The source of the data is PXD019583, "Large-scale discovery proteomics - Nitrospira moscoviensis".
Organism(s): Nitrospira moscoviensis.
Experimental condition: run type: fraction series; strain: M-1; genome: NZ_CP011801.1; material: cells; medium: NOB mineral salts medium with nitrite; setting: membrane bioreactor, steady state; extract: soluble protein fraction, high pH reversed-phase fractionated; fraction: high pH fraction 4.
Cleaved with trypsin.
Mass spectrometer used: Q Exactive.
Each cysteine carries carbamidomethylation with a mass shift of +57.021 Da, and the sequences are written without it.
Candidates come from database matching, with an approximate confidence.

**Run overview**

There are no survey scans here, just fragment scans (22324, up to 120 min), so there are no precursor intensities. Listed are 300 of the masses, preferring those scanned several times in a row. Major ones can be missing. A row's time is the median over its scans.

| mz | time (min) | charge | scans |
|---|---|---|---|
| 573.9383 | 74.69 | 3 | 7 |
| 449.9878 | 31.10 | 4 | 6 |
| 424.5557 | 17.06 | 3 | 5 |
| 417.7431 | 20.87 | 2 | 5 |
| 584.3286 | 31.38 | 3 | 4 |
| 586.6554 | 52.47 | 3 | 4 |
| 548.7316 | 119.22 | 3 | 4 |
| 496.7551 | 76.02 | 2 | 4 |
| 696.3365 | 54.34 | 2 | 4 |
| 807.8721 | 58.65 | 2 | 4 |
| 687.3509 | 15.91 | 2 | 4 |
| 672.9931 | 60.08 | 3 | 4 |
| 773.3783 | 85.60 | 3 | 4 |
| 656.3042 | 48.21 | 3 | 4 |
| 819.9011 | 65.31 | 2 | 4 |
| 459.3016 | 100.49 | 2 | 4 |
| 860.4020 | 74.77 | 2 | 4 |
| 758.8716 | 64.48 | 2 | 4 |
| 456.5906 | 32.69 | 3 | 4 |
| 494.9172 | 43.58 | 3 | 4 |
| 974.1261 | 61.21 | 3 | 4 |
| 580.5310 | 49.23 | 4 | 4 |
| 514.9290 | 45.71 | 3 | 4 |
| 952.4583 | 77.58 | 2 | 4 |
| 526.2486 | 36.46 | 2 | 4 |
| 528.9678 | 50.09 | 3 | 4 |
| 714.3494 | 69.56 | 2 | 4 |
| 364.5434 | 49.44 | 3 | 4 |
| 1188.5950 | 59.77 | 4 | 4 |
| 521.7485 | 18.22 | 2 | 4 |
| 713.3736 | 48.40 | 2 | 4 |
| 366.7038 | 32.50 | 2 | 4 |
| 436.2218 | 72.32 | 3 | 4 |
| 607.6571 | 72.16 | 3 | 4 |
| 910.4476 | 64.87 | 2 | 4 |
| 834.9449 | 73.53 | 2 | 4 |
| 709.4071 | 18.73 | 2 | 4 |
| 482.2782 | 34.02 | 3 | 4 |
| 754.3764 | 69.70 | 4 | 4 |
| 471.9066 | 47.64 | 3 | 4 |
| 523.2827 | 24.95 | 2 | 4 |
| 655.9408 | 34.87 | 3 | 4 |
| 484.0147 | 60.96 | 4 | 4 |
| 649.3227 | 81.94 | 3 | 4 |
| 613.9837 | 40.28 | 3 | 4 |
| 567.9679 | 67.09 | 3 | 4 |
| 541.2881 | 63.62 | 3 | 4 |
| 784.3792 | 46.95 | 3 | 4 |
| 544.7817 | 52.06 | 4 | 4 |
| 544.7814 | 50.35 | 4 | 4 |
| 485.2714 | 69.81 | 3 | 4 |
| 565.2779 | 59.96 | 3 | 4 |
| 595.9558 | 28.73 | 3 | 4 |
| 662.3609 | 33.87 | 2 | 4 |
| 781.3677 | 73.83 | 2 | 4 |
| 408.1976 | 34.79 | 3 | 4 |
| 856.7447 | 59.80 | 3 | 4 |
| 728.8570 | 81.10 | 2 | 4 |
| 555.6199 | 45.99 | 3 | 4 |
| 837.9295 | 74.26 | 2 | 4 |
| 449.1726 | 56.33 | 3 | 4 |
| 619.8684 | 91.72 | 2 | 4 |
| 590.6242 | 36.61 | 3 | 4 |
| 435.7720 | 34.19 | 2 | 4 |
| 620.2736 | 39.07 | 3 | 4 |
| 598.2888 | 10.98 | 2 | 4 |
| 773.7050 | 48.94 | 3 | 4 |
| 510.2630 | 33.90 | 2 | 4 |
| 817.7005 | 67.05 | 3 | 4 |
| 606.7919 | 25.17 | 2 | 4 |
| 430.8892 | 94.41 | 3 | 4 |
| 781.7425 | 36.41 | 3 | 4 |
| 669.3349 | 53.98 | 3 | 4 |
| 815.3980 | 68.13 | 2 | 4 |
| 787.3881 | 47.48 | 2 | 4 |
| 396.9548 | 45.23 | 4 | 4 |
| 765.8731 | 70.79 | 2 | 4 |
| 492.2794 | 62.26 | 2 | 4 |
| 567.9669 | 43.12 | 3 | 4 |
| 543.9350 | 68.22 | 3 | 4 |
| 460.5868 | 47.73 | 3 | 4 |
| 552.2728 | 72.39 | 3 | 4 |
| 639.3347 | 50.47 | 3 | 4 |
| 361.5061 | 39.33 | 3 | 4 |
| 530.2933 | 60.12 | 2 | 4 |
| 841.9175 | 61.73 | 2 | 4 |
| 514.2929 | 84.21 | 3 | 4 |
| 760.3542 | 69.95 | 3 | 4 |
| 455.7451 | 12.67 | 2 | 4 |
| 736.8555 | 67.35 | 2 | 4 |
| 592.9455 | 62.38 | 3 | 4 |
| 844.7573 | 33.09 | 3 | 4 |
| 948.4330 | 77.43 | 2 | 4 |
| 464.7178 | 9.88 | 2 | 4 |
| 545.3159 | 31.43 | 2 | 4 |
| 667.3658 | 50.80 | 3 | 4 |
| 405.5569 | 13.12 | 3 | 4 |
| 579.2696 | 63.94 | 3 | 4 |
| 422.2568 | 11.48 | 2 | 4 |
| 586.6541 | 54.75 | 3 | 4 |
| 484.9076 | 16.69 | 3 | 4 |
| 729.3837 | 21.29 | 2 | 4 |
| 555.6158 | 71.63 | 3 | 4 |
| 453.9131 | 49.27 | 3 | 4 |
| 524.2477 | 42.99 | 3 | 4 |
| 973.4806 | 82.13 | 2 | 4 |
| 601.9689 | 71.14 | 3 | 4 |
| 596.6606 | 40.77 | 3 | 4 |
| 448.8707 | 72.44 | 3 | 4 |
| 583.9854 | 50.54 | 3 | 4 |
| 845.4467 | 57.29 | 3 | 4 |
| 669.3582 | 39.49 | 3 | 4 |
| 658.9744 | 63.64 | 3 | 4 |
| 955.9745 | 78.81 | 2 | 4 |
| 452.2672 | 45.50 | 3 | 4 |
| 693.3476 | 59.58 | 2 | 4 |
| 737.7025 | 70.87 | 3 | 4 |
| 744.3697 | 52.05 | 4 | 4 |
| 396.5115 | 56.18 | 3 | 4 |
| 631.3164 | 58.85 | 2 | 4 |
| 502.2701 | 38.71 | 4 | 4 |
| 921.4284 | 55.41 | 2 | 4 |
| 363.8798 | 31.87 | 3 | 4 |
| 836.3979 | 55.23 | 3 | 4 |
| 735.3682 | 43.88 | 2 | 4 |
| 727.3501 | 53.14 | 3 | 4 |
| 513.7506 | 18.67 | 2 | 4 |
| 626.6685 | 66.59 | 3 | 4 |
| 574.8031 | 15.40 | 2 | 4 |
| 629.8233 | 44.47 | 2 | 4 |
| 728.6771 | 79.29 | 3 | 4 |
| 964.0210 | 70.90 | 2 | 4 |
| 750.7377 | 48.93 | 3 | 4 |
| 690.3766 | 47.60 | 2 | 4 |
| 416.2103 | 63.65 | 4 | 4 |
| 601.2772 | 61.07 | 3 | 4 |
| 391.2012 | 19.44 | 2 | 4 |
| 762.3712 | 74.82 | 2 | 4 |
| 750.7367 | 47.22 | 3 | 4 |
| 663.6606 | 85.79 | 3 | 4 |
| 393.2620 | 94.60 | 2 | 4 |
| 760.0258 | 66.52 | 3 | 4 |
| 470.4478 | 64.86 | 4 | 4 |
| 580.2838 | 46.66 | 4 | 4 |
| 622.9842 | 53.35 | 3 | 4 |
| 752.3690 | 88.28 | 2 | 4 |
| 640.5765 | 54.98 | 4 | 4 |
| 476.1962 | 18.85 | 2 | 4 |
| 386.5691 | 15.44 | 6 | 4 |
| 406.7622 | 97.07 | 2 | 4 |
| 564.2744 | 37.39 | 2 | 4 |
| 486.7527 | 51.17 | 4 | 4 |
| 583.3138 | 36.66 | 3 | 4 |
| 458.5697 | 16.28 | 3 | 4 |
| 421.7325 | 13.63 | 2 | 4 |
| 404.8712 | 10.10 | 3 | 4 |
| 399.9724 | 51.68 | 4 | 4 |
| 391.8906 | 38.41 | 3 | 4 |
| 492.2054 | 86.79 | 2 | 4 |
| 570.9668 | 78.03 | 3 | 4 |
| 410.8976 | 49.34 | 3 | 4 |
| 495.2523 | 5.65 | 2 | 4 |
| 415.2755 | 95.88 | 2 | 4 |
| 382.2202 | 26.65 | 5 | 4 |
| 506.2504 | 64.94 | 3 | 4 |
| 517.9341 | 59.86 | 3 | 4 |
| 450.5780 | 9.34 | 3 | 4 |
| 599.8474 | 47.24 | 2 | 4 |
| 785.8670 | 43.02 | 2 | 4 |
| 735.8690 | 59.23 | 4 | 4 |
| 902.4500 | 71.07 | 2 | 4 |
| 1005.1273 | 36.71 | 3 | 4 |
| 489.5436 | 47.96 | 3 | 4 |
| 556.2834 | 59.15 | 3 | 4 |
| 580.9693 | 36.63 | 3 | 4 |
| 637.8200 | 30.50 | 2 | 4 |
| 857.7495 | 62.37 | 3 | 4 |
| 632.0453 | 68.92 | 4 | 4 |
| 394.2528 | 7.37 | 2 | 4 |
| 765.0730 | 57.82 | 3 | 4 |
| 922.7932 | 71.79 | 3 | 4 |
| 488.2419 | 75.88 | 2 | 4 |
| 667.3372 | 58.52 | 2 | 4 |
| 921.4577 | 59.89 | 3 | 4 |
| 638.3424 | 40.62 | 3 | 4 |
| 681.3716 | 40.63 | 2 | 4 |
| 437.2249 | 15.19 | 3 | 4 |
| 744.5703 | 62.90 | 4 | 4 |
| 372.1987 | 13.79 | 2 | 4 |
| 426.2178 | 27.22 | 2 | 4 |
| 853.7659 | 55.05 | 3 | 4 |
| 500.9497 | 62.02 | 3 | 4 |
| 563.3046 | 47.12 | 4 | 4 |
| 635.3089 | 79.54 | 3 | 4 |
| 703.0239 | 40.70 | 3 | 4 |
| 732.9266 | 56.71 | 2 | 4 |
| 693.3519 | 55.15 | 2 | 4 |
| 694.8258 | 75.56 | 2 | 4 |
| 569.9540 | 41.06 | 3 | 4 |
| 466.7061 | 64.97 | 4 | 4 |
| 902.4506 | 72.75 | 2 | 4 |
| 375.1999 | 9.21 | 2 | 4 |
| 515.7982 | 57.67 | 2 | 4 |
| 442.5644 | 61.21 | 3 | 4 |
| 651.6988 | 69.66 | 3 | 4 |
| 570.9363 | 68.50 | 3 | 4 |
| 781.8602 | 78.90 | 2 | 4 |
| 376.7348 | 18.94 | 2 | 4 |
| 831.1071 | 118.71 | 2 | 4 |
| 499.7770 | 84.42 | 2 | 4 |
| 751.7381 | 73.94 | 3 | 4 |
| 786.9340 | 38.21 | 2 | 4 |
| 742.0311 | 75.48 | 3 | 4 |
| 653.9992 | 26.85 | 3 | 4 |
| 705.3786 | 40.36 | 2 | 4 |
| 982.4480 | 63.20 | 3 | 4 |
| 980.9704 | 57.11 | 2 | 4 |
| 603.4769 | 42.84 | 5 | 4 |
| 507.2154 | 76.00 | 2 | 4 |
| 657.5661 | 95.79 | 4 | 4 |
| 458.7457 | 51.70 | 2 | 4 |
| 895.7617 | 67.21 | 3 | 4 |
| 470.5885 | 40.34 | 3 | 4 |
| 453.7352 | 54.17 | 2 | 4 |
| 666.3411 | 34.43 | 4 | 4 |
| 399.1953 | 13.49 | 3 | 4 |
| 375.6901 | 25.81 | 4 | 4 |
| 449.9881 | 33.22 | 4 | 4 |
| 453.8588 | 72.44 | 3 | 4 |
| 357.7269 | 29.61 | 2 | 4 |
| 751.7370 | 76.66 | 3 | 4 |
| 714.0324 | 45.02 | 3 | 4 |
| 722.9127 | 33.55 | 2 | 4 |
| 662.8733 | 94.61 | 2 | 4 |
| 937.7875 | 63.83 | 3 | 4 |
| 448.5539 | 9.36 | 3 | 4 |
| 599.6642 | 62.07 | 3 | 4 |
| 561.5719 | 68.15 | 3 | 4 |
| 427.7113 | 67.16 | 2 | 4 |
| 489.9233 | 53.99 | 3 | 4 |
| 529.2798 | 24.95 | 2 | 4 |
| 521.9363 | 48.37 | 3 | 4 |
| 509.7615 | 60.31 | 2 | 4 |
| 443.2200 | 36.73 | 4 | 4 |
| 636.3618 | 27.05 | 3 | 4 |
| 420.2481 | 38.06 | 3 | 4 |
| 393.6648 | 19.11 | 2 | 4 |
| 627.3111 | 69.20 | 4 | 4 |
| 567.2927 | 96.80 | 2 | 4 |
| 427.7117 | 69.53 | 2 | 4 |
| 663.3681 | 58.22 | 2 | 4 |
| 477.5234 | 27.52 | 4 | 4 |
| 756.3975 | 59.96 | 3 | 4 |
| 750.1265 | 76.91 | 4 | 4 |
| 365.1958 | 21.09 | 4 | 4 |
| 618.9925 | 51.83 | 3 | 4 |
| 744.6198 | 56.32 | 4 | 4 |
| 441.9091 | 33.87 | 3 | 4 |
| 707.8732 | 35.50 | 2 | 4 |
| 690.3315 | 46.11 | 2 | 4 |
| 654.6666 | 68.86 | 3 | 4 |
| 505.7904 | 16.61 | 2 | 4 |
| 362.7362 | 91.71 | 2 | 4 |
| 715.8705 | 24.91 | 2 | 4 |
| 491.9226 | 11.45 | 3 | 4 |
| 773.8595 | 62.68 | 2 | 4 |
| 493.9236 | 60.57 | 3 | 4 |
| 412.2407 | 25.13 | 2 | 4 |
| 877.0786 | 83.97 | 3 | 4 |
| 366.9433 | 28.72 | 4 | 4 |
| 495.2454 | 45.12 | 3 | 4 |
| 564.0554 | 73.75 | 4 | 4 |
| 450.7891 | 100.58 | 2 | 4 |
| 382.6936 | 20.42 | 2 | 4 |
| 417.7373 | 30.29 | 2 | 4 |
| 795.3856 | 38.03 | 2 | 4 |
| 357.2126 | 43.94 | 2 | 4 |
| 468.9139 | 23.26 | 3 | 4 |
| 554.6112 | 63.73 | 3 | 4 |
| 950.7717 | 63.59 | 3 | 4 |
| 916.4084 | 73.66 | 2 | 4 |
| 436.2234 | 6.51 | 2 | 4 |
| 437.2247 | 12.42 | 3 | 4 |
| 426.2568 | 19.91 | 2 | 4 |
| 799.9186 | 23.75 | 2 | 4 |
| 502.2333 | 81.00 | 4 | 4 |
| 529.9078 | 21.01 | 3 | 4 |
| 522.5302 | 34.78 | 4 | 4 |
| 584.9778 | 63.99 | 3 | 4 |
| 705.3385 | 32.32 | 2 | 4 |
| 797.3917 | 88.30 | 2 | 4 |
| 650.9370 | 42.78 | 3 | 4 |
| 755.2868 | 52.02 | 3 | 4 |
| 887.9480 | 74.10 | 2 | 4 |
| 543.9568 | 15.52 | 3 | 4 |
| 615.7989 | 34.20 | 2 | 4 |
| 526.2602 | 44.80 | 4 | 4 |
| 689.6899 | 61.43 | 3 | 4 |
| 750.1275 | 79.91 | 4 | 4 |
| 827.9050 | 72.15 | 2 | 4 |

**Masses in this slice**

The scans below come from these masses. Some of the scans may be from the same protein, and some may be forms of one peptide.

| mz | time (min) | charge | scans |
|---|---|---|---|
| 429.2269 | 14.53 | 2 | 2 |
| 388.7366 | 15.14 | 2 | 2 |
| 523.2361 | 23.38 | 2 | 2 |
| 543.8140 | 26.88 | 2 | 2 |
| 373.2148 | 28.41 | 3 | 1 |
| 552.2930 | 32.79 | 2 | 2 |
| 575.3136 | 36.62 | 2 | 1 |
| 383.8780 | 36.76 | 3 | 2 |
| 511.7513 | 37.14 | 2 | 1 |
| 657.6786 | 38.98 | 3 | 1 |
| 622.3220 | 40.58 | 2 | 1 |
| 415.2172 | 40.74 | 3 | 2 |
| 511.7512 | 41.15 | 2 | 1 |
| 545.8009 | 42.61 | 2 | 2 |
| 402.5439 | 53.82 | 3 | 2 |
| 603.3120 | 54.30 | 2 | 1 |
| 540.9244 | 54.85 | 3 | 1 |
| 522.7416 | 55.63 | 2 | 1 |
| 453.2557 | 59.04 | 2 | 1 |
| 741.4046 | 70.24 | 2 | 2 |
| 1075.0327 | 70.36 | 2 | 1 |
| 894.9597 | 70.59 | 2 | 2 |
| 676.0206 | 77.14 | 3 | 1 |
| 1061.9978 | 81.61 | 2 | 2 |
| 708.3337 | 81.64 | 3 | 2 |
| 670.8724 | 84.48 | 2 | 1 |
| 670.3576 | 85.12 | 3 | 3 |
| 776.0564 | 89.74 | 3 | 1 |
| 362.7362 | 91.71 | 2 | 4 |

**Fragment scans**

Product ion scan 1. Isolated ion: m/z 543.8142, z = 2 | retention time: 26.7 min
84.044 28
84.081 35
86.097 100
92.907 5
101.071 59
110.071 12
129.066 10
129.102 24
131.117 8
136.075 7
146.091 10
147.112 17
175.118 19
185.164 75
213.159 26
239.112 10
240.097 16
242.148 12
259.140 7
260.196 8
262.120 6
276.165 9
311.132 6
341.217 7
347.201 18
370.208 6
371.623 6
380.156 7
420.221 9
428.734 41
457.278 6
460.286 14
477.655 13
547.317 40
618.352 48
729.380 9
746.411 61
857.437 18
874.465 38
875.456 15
Interpreted peaks: 86.097 imm(L/I), 185.164 a2, 746.411 y7, 101.071 imm(Q), 618.352 y6, 428.734 y8-H2O++, 547.317 y5, 874.465 y8, 84.044 imm(Q-NH3), 213.159 b2, 175.118 y1, 857.437 y8-NH3, 347.201 y3, 460.286 y4, 242.148 internal LQ, 276.165 y2, 729.380 y7-NH3, 341.217 b3, 259.140 y2-NH3, 370.208 internal LQQ
Assignment: VLQQASLATR (0.99)

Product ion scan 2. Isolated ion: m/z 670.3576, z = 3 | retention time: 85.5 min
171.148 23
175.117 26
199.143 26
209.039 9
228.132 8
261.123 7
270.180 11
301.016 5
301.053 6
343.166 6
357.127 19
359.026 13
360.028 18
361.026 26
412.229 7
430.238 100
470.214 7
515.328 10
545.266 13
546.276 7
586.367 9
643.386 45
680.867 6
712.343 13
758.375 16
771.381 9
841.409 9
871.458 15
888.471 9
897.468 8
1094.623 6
Interpreted peaks: 430.238 y4, 175.117 y1, 199.143 b2, 171.148 a2, 758.375 y7, 871.458 y8, 545.266 y5, 270.180 b3, 897.468 b9, 228.132 internal QV, 412.229 y4-H2O
Assignment: VVAVGDQVEAAVLNVDPASR (0.90)

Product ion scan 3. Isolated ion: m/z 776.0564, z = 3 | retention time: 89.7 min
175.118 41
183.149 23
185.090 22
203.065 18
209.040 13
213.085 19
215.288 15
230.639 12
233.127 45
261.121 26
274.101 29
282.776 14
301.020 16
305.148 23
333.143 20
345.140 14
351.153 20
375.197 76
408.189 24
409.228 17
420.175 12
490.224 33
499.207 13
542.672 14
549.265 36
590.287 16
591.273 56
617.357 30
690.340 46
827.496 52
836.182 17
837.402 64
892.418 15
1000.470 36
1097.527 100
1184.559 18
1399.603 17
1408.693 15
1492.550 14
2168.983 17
Interpreted peaks: 827.496 y7, 175.118 y1, 617.357 y5, 274.101 b3, 203.065 b2, 1399.603 b13, 345.140 b4
Assignment: SDAAYGEYKDIADVPITLIDR as its M+1 isotope (0.90)

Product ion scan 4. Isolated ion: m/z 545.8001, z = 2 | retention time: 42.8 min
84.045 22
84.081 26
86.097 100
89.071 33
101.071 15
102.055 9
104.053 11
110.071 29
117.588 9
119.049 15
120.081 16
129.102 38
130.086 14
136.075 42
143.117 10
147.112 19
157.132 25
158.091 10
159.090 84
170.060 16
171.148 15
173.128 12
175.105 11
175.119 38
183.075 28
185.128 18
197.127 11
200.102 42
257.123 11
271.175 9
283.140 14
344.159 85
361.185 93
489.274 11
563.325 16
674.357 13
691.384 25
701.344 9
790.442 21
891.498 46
Interpreted peaks: 86.097 imm(L/I), 891.498 y7, 200.102 b2, 175.119 y1, 183.075 b2-NH3, 691.384 y5, 84.045 imm(Q-NH3), 790.442 y6, 563.325 y4, 120.081 imm(F), 101.071 imm(Q), 283.140 b3-H2O, 674.357 y5-NH3, 158.091 y1-NH3, 271.175 y2-NH3
Assignment: AQTVQQFLR (0.99)

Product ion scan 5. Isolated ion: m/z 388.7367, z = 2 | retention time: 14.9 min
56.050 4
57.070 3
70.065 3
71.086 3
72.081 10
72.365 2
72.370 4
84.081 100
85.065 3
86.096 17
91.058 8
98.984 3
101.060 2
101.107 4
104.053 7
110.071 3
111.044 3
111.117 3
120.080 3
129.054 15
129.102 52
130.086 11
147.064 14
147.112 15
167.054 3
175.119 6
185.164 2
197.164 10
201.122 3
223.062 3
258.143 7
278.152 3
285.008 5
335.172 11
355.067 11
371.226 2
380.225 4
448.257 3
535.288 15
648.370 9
Interpreted peaks: 84.081 imm(K-NH3), 129.102 y1-H2O, 86.096 imm(L/I), 147.112 y1, 535.288 y5, 335.172 y3, 130.086 y1-NH3, 648.370 y6, 104.053 imm(M), 258.143 internal SLG, 101.107 a1, 380.225 precursor-NH3++, 278.152 y2, 448.257 y4, 371.226 internal ISLG
Assignment: KISLGMK (0.99)

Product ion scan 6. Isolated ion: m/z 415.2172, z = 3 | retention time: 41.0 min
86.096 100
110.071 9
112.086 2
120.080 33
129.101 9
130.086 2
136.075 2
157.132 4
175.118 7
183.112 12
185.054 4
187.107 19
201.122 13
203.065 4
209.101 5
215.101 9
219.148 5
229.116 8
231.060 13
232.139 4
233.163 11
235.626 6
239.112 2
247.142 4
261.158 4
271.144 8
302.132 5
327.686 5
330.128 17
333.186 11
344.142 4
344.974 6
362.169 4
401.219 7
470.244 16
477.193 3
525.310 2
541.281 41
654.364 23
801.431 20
Interpreted peaks: 86.096 imm(L/I), 541.281 y5, 120.080 imm(F), 654.364 y6, 801.431 y7, 187.107 internal DV-CO, 330.128 internal DDV, 470.244 y4, 231.060 internal DD, 201.122 a2, 233.163 internal FI-CO, 333.186 y3, 110.071 imm(H), 215.101 internal DV, 271.144 y5++, 229.116 b2, 175.118 y1, 401.219 y7++, 235.626 y4++, 327.686 y6++, 209.101 internal AH, 219.148 internal VF-CO, 247.142 internal VF, 362.169 internal DVF, 232.139 y2, 344.142 b3, 261.158 internal FI, 203.065 internal DD-CO, 477.193 internal DDVF, 112.086 imm(R-NH3), 239.112 internal HT
Assignment: LDDVFIAHTGR (0.99)

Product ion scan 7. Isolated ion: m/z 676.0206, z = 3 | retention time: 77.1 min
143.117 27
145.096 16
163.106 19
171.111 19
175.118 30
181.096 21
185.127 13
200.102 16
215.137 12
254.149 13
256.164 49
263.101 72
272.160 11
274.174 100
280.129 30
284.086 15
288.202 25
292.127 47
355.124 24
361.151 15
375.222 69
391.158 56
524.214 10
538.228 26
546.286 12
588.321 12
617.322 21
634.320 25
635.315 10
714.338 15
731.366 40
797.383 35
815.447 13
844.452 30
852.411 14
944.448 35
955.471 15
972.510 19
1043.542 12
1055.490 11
Interpreted peaks: 256.164 internal AAL, 731.366 y6, 844.452 y7, 175.118 y1, 143.117 a2, 288.202 y2, 617.322 y5, 972.510 y8, 171.111 b2, 955.471 y8-NH3, 714.338 y6-NH3, 852.411 b9-H2O, 254.149 b3-H2O, 546.286 y4, 1043.542 y9, 272.160 b3
Assignment: GLTAEQQAALAQLNAEELR (0.99)

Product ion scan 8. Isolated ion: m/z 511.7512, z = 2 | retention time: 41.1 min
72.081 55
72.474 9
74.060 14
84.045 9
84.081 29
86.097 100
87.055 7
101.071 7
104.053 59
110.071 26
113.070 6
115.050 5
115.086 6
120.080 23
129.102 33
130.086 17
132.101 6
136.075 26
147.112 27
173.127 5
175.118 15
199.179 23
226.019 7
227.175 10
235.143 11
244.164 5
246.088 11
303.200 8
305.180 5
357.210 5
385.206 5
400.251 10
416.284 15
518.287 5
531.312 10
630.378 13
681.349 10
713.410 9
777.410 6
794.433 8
Interpreted peaks: 86.097 imm(L/I), 104.053 imm(M), 72.081 imm(V), 129.102 y1-H2O, 84.081 imm(K-NH3), 147.112 y1, 130.086 y1-NH3, 416.284 y4, 630.378 y6, 246.088 b3, 531.312 y5, 713.410 y7-CH4SO, 303.200 y3, 87.055 a2, 777.410 y7, 115.050 b2, 385.206 internal VDIG
Assignment: GGMM(ox)VDIGVK (0.99)

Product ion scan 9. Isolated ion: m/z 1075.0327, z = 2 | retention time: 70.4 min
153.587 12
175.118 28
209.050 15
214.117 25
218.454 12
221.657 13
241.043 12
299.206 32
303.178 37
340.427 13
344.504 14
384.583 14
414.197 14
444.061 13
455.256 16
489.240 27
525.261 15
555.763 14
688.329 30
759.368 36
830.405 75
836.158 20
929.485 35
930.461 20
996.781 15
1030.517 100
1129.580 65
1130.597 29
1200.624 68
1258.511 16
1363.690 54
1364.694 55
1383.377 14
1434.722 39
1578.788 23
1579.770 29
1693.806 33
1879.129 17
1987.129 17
Interpreted peaks: 1030.517 y10, 830.405 y8, 1200.624 y12, 1129.580 y11, 1364.694 y13 13C, 1363.690 y13, 1434.722 y14, 303.178 y2, 759.368 y7, 929.485 y9, 1693.806 y17, 688.329 y6, 175.118 y1, 489.240 y4, 214.117 b3, 1578.788 y16, 455.256 b5, 414.197 internal GLQD
Assignment: GVGLQDGSAYAVTVAAAQGEQR as its M+1 isotope (0.99)

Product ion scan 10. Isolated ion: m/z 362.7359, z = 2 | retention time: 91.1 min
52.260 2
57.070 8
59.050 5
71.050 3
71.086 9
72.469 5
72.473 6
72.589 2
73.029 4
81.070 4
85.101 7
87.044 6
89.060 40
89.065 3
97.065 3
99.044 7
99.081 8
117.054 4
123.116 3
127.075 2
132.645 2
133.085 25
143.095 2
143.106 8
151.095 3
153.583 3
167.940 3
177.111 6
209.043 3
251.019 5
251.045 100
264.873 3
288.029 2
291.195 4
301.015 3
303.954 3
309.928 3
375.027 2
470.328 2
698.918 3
Interpreted peaks: no assignments
Assignment: unknown

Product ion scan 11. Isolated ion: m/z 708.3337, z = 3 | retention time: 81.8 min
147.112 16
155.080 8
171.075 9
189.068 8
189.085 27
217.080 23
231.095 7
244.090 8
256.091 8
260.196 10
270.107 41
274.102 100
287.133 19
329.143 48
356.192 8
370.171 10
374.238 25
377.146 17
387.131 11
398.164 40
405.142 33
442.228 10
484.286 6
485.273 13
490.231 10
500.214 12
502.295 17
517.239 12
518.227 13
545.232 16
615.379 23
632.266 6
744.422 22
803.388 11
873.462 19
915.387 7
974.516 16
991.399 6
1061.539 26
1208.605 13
Interpreted peaks: 274.102 b3, 270.107 internal PGD, 398.164 internal PGDQ, 405.142 b4, 189.085 a2, 1061.539 y9, 374.238 y3, 217.080 b2, 615.379 y5, 744.422 y6, 873.462 y7, 502.295 y4, 377.146 a4, 545.232 internal PGDQF, 147.112 y1, 974.516 y8, 518.227 b5, 1208.605 y10, 485.273 y4-NH3, 500.214 b5-H2O, 803.388 y14++, 387.131 b4-H2O, 490.231 a5, 260.196 y2, 189.068 internal GM, 356.192 internal LQN, 244.090 internal DQ, 155.080 internal PG, 256.091 b3-H2O, 915.387 b9, 231.095 internal TE, 632.266 internal PGDQFS, 484.286 y4-H2O
Assignment: SEGMIPGDQFSTEELQNLK (0.99)

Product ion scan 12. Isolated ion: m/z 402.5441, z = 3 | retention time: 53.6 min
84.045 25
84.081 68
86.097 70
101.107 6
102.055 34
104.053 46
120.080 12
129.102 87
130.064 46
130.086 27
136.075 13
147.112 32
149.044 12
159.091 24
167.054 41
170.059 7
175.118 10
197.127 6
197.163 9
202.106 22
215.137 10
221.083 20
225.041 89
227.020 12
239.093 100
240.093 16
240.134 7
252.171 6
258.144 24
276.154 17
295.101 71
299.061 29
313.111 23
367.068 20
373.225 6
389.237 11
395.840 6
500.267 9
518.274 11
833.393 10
Interpreted peaks: 129.102 y1-H2O, 86.097 imm(L/I), 84.081 imm(K-NH3), 104.053 imm(M), 102.055 imm(E), 147.112 y1, 130.086 y1-NH3, 84.045 imm(E-H2O), 159.091 imm(W), 258.144 y2-H2O, 276.154 y2, 518.274 y4, 389.237 y3, 833.393 y6, 500.267 y4-H2O, 373.225 b3, 101.107 imm(K)
Assignment: MKIWEELEK (0.99)

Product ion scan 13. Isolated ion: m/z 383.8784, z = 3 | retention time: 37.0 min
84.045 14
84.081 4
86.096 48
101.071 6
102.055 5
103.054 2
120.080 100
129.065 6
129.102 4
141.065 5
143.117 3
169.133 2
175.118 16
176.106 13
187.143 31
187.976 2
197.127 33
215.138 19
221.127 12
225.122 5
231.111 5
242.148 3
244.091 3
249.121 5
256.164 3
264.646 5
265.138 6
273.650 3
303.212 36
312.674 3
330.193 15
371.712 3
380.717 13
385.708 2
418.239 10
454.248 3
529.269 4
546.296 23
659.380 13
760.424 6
Interpreted peaks: 120.080 imm(F), 86.096 imm(L/I), 303.212 y2, 546.296 y4, 215.138 a2, 175.118 y1, 330.193 y5++, 84.045 imm(E-H2O), 380.717 y6++, 659.380 y5, 221.127 internal FT-CO, 418.239 y3, 101.071 imm(Q), 760.424 y6, 265.138 y4-NH3++, 249.121 internal FT, 102.055 a1, 225.122 b2-H2O, 231.111 internal FT-H2O, 264.646 y4-H2O++, 529.269 y4-NH3, 84.081 imm(K-NH3), 242.148 internal LQ, 371.712 y6-H2O++, 454.248 y7++, 244.091 internal QD, 273.650 y4++
Assignment: ELFTLQDKR (0.99)

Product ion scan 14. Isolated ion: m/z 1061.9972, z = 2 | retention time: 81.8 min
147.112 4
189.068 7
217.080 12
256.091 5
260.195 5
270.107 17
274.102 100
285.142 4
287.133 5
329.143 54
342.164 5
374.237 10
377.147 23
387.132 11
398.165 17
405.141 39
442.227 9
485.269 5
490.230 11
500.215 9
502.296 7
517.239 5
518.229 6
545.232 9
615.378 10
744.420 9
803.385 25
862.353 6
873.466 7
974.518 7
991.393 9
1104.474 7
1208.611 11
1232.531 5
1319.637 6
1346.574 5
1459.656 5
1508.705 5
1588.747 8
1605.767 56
Same neutral mass as scan 11, at another charge and at about the same time. Shared peaks include that scan's y2, y3, y4, y5, y6, y7, y10 and y14++.
Interpreted peaks: 274.102 b3, 1605.767 y14, 405.141 b4, 803.385 y14++, 377.147 a4, 398.165 internal PGDQ, 270.107 internal PGD, 217.080 b2, 1208.611 y10, 490.230 a5, 387.132 b4-H2O, 374.237 y3, 615.378 y5, 545.232 internal PGDQF, 744.420 y6, 500.215 b5-H2O, 1588.747 y14-NH3, 502.296 y4, 873.466 y7, 189.068 internal GM, 518.229 b5, 1319.637 y11-NH3, 1508.705 y13, 256.091 b3-H2O, 260.195 y2, 485.269 y4-NH3, 147.112 y1
Assignment: SEGMIPGDQFSTEELQNLK (0.99)

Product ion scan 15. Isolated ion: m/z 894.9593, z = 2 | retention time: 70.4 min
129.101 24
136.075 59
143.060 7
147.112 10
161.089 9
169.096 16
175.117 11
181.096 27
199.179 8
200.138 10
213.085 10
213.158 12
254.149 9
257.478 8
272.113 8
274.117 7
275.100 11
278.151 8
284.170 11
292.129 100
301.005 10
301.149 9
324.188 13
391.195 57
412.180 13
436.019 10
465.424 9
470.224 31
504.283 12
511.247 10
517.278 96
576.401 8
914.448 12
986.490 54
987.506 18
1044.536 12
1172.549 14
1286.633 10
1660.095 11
Interpreted peaks: 292.129 b2, 517.278 y5, 136.075 imm(Y), 391.195 b3, 986.490 y10, 470.224 internal PGVTD, 129.101 y1-H2O, 169.096 internal PA, 1172.549 y12, 504.283 b4, 213.158 internal VL, 275.100 b2-NH3, 147.112 y1, 213.085 internal DP, 254.149 internal PGV, 278.151 y2, 274.117 b2-H2O
Assignment: YQVLLGEPGVTDPAAMK (0.99)

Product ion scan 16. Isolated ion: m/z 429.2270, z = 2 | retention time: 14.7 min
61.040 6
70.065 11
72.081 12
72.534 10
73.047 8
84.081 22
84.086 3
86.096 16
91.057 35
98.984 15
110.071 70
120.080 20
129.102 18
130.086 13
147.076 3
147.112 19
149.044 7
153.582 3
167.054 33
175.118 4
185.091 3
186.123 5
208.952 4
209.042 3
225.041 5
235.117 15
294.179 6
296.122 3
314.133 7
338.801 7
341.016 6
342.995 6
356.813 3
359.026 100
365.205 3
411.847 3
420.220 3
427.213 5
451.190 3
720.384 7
Interpreted peaks: 110.071 imm(H), 84.081 imm(K-NH3), 120.080 imm(F), 147.112 y1, 129.102 y1-H2O, 86.096 imm(L/I), 235.117 b2, 130.086 y1-NH3, 70.065 imm(P), 314.133 internal PSE, 720.384 y6, 294.179 y2, 427.213 internal PSEL, 451.190 b4, 420.220 precursor-H2O++, 296.122 internal PSE-H2O
Assignment: HPSELFK (0.99)

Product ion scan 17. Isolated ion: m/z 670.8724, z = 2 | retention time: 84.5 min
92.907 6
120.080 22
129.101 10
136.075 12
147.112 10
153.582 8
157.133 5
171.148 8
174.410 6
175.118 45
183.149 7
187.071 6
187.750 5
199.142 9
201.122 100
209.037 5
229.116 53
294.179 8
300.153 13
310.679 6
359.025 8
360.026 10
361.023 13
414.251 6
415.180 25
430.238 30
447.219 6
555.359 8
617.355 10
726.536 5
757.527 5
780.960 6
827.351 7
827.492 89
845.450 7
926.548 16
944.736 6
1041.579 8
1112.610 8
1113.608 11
Interpreted peaks: 201.122 a2, 827.492 y7, 229.116 b2, 175.118 y1, 415.180 b4, 926.548 y8, 300.153 b3, 1113.608 y10 13C, 617.355 y5, 1041.579 y9, 1112.610 y10, 187.071 internal AD, 414.251 y7++
Assignment: DIADVPITLIDR (0.99)

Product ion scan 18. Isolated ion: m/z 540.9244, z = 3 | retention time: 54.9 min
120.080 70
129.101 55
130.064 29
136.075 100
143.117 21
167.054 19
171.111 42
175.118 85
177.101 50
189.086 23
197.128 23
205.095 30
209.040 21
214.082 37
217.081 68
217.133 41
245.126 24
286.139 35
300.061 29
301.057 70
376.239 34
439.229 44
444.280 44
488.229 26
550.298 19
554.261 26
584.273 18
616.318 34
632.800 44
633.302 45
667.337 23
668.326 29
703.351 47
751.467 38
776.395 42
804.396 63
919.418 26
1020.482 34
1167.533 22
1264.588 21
Interpreted peaks: 136.075 imm(Y), 175.118 y1, 120.080 imm(F), 217.081 internal TD, 804.396 y6, 633.302 y10++ 13C, 439.229 y3, 632.800 y10++, 171.111 b2, 217.133 internal PF-CO, 286.139 b3, 1020.482 y8, 668.326 y11++, 919.418 y7, 554.261 y4, 245.126 internal PF, 667.337 y5, 189.086 internal TD-CO, 1167.533 y9, 143.117 a2, 1264.588 y10, 584.273 y9++
Assignment: IGDAPFTDHIDYTR (0.99)

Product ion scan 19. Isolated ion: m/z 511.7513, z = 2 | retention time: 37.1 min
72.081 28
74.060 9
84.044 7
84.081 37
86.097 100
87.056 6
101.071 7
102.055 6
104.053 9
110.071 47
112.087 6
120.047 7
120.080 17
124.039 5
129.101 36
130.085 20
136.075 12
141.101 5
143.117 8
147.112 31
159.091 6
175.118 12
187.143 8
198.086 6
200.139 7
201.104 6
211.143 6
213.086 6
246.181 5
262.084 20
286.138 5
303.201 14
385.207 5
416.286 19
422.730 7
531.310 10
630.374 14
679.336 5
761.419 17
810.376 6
Same precursor as scan 8, but 4 min earlier. A modification may sit on another residue here, which would move the fragments between the two sites. Shared peaks include that scan's y1, y3, y4, y5 and y6.
Interpreted peaks: 86.097 imm(L/I), 84.081 imm(K-NH3), 129.101 y1-H2O, 147.112 y1, 72.081 imm(V), 262.084 b3, 130.085 y1-NH3, 416.286 y4, 761.419 y7, 303.201 y3, 630.374 y6, 531.310 y5, 104.053 imm(M), 87.056 a2, 198.086 b3-CH4SO, 385.207 internal VDIG, 246.181 y2, 286.138 internal DIG
Assignment: GGM(ox)MVDIGVK (0.99)

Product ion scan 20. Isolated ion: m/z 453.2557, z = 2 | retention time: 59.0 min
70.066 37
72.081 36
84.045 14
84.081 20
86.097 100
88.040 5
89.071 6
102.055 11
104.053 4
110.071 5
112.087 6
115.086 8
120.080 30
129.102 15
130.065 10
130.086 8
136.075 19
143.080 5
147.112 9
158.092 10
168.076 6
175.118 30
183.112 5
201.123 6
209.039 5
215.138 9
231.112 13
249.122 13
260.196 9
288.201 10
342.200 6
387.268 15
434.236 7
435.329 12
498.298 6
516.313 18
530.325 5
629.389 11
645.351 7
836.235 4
Interpreted peaks: 86.097 imm(L/I), 72.081 imm(V), 175.118 y1, 120.080 imm(F), 516.313 y4, 387.268 y3, 84.045 imm(E-H2O), 249.122 a2, 102.055 a1, 629.389 y5, 288.201 y2, 158.092 y1-NH3, 112.087 imm(R-NH3), 342.200 internal LEV, 498.298 y4-H2O
Assignment: EFLEVLR (0.99)

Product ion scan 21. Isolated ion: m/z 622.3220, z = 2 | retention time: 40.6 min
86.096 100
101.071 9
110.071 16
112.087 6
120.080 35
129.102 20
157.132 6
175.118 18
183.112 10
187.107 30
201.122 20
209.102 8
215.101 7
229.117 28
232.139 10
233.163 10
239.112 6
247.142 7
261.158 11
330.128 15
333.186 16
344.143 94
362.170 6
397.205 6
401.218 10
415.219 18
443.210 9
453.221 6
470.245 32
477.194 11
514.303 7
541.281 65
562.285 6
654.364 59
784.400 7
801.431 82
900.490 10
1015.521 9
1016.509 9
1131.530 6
The same neutral mass as scan 6, in a different charge state and at about the same time. Recurring here: that scan's y1, y2, y3, y4, y5, y6, y7 and y7++.
Interpreted peaks: 86.096 imm(L/I), 344.143 b3, 801.431 y7, 541.281 y5, 654.364 y6, 120.080 imm(F), 470.245 y4, 187.107 internal DV-CO, 229.117 b2, 201.122 a2, 175.118 y1, 415.219 a4, 110.071 imm(H), 333.186 y3, 330.128 internal DDV, 477.194 internal DDVF, 261.158 internal FI, 900.490 y8, 401.218 y7++, 232.139 y2, 233.163 internal FI-CO, 1015.521 y9, 443.210 b4, 209.102 internal AH, 215.101 internal DV, 247.142 internal VF, 784.400 y7-NH3, 239.112 internal HT, 453.221 y4-NH3, 362.170 internal DVF, 112.087 imm(R-NH3)
Assignment: LDDVFIAHTGR (0.99)

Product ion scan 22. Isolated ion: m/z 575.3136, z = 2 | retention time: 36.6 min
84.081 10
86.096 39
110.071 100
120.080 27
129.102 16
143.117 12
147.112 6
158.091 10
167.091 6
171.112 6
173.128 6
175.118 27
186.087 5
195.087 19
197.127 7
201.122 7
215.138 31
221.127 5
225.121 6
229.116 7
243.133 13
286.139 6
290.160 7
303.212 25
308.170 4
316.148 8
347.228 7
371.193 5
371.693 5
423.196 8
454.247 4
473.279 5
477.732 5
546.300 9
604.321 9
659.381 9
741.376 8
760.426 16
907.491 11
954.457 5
The same neutral mass as scan 13, at another charge and at about the same time. The peaks in common include scan 13's y1, y2, y4, y5, y6 and y7++.
Interpreted peaks: 86.096 imm(L/I), 215.138 a2, 120.080 imm(F), 175.118 y1, 303.212 y2, 760.426 y6, 243.133 b2, 907.491 y7, 84.081 imm(K-NH3), 158.091 y1-NH3, 659.381 y5, 546.300 y4, 225.121 b2-H2O, 454.247 y7++
Assignment: ELFTLQDKR (0.99)
Further peaks fit a co-eluting peptide: HGIDLSGSPDHMQAVR, 3+, precursor 573.94. Ions: 195.087 b2, 308.170 b3, 423.196 b4, 473.279 y4, 604.321 y5, 741.376 y6

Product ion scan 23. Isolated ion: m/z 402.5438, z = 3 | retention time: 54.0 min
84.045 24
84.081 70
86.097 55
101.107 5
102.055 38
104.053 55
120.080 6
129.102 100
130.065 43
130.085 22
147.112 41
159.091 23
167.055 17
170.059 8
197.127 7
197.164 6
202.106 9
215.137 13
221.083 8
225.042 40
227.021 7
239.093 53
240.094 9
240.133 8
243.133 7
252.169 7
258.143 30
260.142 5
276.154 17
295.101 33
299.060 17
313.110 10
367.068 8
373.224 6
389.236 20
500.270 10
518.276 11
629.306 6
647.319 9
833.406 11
The same precursor as scan 12 and at about the same time. Shared peaks include scan 12's b3, y1, y2, y3, y4 and y6.
Interpreted peaks: 129.102 y1-H2O, 84.081 imm(K-NH3), 104.053 imm(M), 86.097 imm(L/I), 147.112 y1, 102.055 imm(E), 258.143 y2-H2O, 84.045 imm(E-H2O), 159.091 imm(W), 130.085 y1-NH3, 389.236 y3, 276.154 y2, 518.276 y4, 833.406 y6, 500.270 y4-H2O, 647.319 y5, 373.224 b3, 629.306 y5-H2O, 260.142 b2, 101.107 imm(K)
Assignment: MKIWEELEK (0.99)

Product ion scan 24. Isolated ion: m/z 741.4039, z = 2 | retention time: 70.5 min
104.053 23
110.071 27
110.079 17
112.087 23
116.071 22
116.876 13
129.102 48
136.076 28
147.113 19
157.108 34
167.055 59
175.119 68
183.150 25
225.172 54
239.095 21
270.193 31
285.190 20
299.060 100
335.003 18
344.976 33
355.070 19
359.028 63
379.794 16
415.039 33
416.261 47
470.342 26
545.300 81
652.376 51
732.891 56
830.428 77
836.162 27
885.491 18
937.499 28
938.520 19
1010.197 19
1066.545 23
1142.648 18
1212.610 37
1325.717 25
Interpreted peaks: 545.300 y5, 830.428 y8, 175.119 y1, 732.891 precursor-NH3++, 652.376 b6, 416.261 y4, 1212.610 y12, 157.108 y1-H2O, 270.193 b2, 937.499 b9, 1325.717 y13, 1066.545 b10, 112.087 imm(R-NH3)
Assignment: RIPGLDAVDEAIGR (0.90)

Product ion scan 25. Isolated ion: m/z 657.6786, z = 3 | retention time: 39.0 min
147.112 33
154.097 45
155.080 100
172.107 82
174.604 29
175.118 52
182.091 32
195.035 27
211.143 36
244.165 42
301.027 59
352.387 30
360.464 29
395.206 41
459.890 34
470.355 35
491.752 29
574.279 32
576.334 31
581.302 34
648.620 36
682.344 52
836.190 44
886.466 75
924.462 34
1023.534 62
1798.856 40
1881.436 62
Interpreted peaks: 155.080 internal PG, 172.107 a2, 886.466 y16++, 1023.534 y9, 175.118 y1, 682.344 y6, 395.206 y3, 581.302 y5, 924.462 y8, 182.091 b2-H2O, 576.334 y10++
Assignment: QAPGTVEHKVEITSVYGR (0.90)

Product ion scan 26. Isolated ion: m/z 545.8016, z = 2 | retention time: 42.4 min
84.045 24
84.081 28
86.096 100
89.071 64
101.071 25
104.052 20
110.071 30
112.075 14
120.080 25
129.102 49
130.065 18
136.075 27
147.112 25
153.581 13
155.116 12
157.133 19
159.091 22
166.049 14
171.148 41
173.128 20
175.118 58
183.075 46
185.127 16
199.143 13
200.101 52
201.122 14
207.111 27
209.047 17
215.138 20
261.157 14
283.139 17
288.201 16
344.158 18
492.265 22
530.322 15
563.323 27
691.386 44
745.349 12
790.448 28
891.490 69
Same precursor as scan 4 and at about the same time. The peaks in common include that scan's b2, y1, y4, y5, y6 and y7.
Interpreted peaks: 86.096 imm(L/I), 891.490 y7, 175.118 y1, 200.101 b2, 183.075 b2-NH3, 691.386 y5, 790.448 y6, 563.323 y4, 101.071 imm(Q), 120.080 imm(F), 84.045 imm(Q-NH3), 173.128 internal TV-CO, 283.139 b3-H2O, 288.201 y2, 261.157 internal FL, 201.122 internal TV
Assignment: AQTVQQFLR (0.99)

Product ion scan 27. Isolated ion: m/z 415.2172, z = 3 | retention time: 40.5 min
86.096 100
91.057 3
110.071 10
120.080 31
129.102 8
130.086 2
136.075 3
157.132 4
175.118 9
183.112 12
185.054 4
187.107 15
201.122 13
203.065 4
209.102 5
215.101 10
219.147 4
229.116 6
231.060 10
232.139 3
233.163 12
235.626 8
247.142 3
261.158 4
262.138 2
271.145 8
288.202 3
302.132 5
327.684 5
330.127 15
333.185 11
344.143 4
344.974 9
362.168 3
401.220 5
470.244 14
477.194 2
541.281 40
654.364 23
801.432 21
The same precursor as scan 6 and at about the same time. The peaks in common include that scan's y4, y4++, y5, y5++, y6, y6++, y7 and y7++.
Interpreted peaks: 86.096 imm(L/I), 541.281 y5, 120.080 imm(F), 654.364 y6, 801.432 y7, 187.107 internal DV-CO, 330.127 internal DDV, 470.244 y4, 201.122 a2, 233.163 internal FI-CO, 333.185 y3, 231.060 internal DD, 110.071 imm(H), 215.101 internal DV, 175.118 y1, 235.626 y4++, 271.145 y5++, 229.116 b2, 209.102 internal AH, 401.220 y7++, 327.684 y6++, 261.158 internal FI, 219.147 internal VF-CO, 344.143 b3, 203.065 internal DD-CO, 247.142 internal VF, 232.139 y2, 362.168 internal DVF, 477.194 internal DDVF, 262.138 y5-H2O++
Assignment: LDDVFIAHTGR (0.99)

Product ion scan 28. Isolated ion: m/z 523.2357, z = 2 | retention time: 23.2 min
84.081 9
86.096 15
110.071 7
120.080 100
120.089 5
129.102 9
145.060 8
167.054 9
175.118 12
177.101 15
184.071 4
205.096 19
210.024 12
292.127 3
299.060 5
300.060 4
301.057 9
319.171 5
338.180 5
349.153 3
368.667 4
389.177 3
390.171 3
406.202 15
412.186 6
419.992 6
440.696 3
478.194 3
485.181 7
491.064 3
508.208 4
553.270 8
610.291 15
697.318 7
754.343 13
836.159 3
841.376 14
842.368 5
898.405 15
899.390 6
Interpreted peaks: 120.080 imm(F), 205.096 b2, 406.202 y4, 177.101 a2, 610.291 y6, 841.376 y9, 754.343 y8, 175.118 y1, 553.270 y5, 145.060 internal GS, 697.318 y7, 412.186 y9-H2O++, 319.171 y3, 368.667 y8-H2O++, 440.696 y10-H2O++, 292.127 b3, 349.153 b4, 389.177 y4-NH3
Assignment: FGSGSGFSGSR (0.99)

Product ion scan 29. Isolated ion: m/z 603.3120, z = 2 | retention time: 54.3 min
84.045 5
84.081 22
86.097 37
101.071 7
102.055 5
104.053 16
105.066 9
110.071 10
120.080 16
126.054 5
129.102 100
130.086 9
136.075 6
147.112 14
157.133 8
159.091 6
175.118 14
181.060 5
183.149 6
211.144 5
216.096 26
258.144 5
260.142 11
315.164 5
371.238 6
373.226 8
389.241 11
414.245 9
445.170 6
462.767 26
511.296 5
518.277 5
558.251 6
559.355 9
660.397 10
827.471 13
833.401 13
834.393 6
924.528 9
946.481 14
The same neutral mass as scan 23, in a different charge state and at about the same time. Shared peaks include that scan's b2, b3, y1, y3, y4 and y6.
Interpreted peaks: 129.102 y1-H2O, 86.097 imm(L/I), 84.081 imm(K-NH3), 104.053 imm(M), 147.112 y1, 946.481 y7, 833.401 y6, 260.142 b2, 389.241 y3, 130.086 y1-NH3, 373.226 b3, 159.091 imm(W), 445.170 internal WEE, 558.251 internal IWEE, 102.055 imm(E), 84.045 imm(E-H2O), 518.277 y4, 258.144 y2-H2O
Assignment: MKIWEELEK (0.99)

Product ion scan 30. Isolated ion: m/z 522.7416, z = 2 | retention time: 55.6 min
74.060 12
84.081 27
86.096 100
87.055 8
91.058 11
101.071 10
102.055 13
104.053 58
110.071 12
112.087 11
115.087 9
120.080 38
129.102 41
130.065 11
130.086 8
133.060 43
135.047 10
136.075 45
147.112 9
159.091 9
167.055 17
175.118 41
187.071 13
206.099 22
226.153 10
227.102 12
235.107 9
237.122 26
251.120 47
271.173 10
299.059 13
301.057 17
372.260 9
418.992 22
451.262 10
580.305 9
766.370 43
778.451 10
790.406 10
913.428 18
Interpreted peaks: 86.096 imm(L/I), 104.053 imm(M), 251.120 a2, 136.075 imm(Y), 766.370 y6, 175.118 y1, 120.080 imm(F), 913.428 y7, 187.071 internal GE, 102.055 imm(E), 112.087 imm(R-NH3), 451.262 y3, 580.305 y4
Assignment: MFGEELYR (0.99)

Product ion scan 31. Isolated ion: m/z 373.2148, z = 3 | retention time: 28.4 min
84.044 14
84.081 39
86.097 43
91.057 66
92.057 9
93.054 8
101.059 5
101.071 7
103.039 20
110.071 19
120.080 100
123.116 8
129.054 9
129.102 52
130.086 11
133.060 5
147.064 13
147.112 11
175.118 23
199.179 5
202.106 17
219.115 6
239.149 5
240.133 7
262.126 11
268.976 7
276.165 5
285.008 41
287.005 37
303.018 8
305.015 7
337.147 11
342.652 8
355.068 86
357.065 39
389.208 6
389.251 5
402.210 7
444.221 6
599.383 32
Interpreted peaks: 120.080 imm(F), 86.097 imm(L/I), 84.081 imm(K-NH3), 599.383 y5, 175.118 y1, 84.044 imm(Q-NH3), 101.071 imm(Q), 389.251 y3, 276.165 y2
Assignment: FDQKPLLTR (0.99)

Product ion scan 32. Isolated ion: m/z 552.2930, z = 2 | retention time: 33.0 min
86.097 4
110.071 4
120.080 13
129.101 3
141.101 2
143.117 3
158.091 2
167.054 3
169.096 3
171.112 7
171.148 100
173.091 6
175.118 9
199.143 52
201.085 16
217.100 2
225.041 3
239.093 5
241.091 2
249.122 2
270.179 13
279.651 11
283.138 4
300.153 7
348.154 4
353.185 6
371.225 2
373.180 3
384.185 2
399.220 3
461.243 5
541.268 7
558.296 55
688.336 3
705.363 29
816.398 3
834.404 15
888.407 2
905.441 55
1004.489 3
Interpreted peaks: 171.148 a2, 558.296 y5, 905.441 y8, 199.143 b2, 705.363 y6, 201.085 internal AE, 834.404 y7, 270.179 b3, 120.080 imm(F), 279.651 y5++, 175.118 y1, 541.268 y5-NH3, 171.112 internal VA, 300.153 internal VAE, 173.091 internal AE-CO, 353.185 y6++, 461.243 y4, 283.138 internal PAN, 348.154 internal AEF, 688.336 y6-NH3, 816.398 y7-H2O, 143.117 internal VA-CO, 399.220 b4, 373.180 y3-NH3, 169.096 internal PA, 371.225 a4, 888.407 y8-NH3, 384.185 internal PANT, 141.101 internal PA-CO, 158.091 y1-NH3
Assignment: VVAEFPANTR (0.99)

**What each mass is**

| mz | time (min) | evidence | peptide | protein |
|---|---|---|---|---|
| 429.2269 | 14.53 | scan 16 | HPSELFK | rpsA |
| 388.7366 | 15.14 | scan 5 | KISLGMK | rpsA |
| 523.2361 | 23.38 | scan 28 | FGSGSGFSGSR | Pentapeptide repeat-containing protein (A0A0K2G9W8) |
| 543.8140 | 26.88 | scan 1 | VLQQASLATR | Uncharacterized protein (A0A0K2GIG8) |
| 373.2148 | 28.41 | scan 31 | FDQKPLLTR | Pentapeptide repeat-containing protein (A0A0K2G9W8) |
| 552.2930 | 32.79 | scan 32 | VVAEFPANTR | DUF6754 domain-containing protein (A0A0K2GFG0) |
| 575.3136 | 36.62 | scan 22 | ELFTLQDKR | DUF4340 domain-containing protein (A0A0K2G9H5) |
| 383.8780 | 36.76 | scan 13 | ELFTLQDKR | DUF4340 domain-containing protein (A0A0K2G9H5) |
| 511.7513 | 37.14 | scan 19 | GGM(ox)MVDIGVK | rpsA |
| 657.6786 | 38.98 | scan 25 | QAPGTVEHKVEITSVYGR | ppa |
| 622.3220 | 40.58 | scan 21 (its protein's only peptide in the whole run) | LDDVFIAHTGR | drrA (rests on one peptide) |
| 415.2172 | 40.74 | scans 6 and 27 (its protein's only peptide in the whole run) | LDDVFIAHTGR | drrA (rests on one peptide) |
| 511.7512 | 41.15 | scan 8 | GGMM(ox)VDIGVK | rpsA |
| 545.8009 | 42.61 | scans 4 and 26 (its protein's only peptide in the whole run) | AQTVQQFLR | Putative Ribosomal RNA small subunit methyltransferase D (A0A0K2GBZ6) (rests on one peptide) |
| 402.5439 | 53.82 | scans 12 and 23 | MKIWEELEK | rpsA |
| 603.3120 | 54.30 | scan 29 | MKIWEELEK | rpsA |
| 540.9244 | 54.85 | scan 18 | IGDAPFTDHIDYTR | D-lactate dehydrogenase (cytochrome) (A0A0K2GBE0) |
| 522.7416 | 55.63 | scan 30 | MFGEELYR | D-lactate dehydrogenase (cytochrome) (A0A0K2GBE0) |
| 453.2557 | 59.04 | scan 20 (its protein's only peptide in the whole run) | EFLEVLR | Uncharacterized protein (A0A0K2G7P9) (rests on one peptide) |
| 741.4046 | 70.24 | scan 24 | RIPGLDAVDEAIGR | DUF6754 domain-containing protein (A0A0K2GFG0) |
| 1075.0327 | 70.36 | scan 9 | GVGLQDGSAYAVTVAAAQGEQR as its M+1 isotope | DUF6754 domain-containing protein (A0A0K2GFG0) |
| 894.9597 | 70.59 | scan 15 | YQVLLGEPGVTDPAAMK | DUF6754 domain-containing protein (A0A0K2GFG0) |
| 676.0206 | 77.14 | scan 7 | GLTAEQQAALAQLNAEELR | Pentapeptide repeat-containing protein (A0A0K2G9W8) |
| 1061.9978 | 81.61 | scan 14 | SEGMIPGDQFSTEELQNLK | rpsA |
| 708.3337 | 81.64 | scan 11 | SEGMIPGDQFSTEELQNLK | rpsA |
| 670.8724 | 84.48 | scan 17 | DIADVPITLIDR | ppa |
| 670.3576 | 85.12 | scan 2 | VVAVGDQVEAAVLNVDPASR | rpsA |
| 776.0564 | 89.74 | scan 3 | SDAAYGEYKDIADVPITLIDR as its M+1 isotope | ppa |
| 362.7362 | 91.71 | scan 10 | likely a PEG-type polymer or detergent, in a series with steps of C2H4O | - |

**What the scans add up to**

- Scans 2, 5, 8, 11, 12, 14, 16, 19, 23 and 29: 6 peptides of Small ribosomal subunit protein bS1 (rpsA, A0A0K2G782). These scans cover residues 54-72, 101-109, 127-136, 329-355 and 412-418 of its 569 residues.
- Scans 3, 17 and 25: 3 peptides of inorganic diphosphatase (ppa, A0A0K2GBL8). These scans cover residues 149-169 and 179-196 of its 228 residues.
- Scans 7, 28 and 31: 3 peptides of Pentapeptide repeat-containing protein (NITMOv2_1338, A0A0K2G9W8). These scans cover residues 99-117, 244-254 and 310-318 of its 359 residues.
- Scans 9, 15, 24 and 32: 4 peptides of DUF6754 domain-containing protein (NITMOv2_3300, A0A0K2GFG0). These scans cover residues 62-88, 116-137 and 186-199 of its 413 residues.
- Scans 18 and 30: 2 peptides of D-lactate dehydrogenase (cytochrome) (NITMOv2_1866, A0A0K2GBE0). These scans cover residues 510-517 and 538-551 of its 965 residues.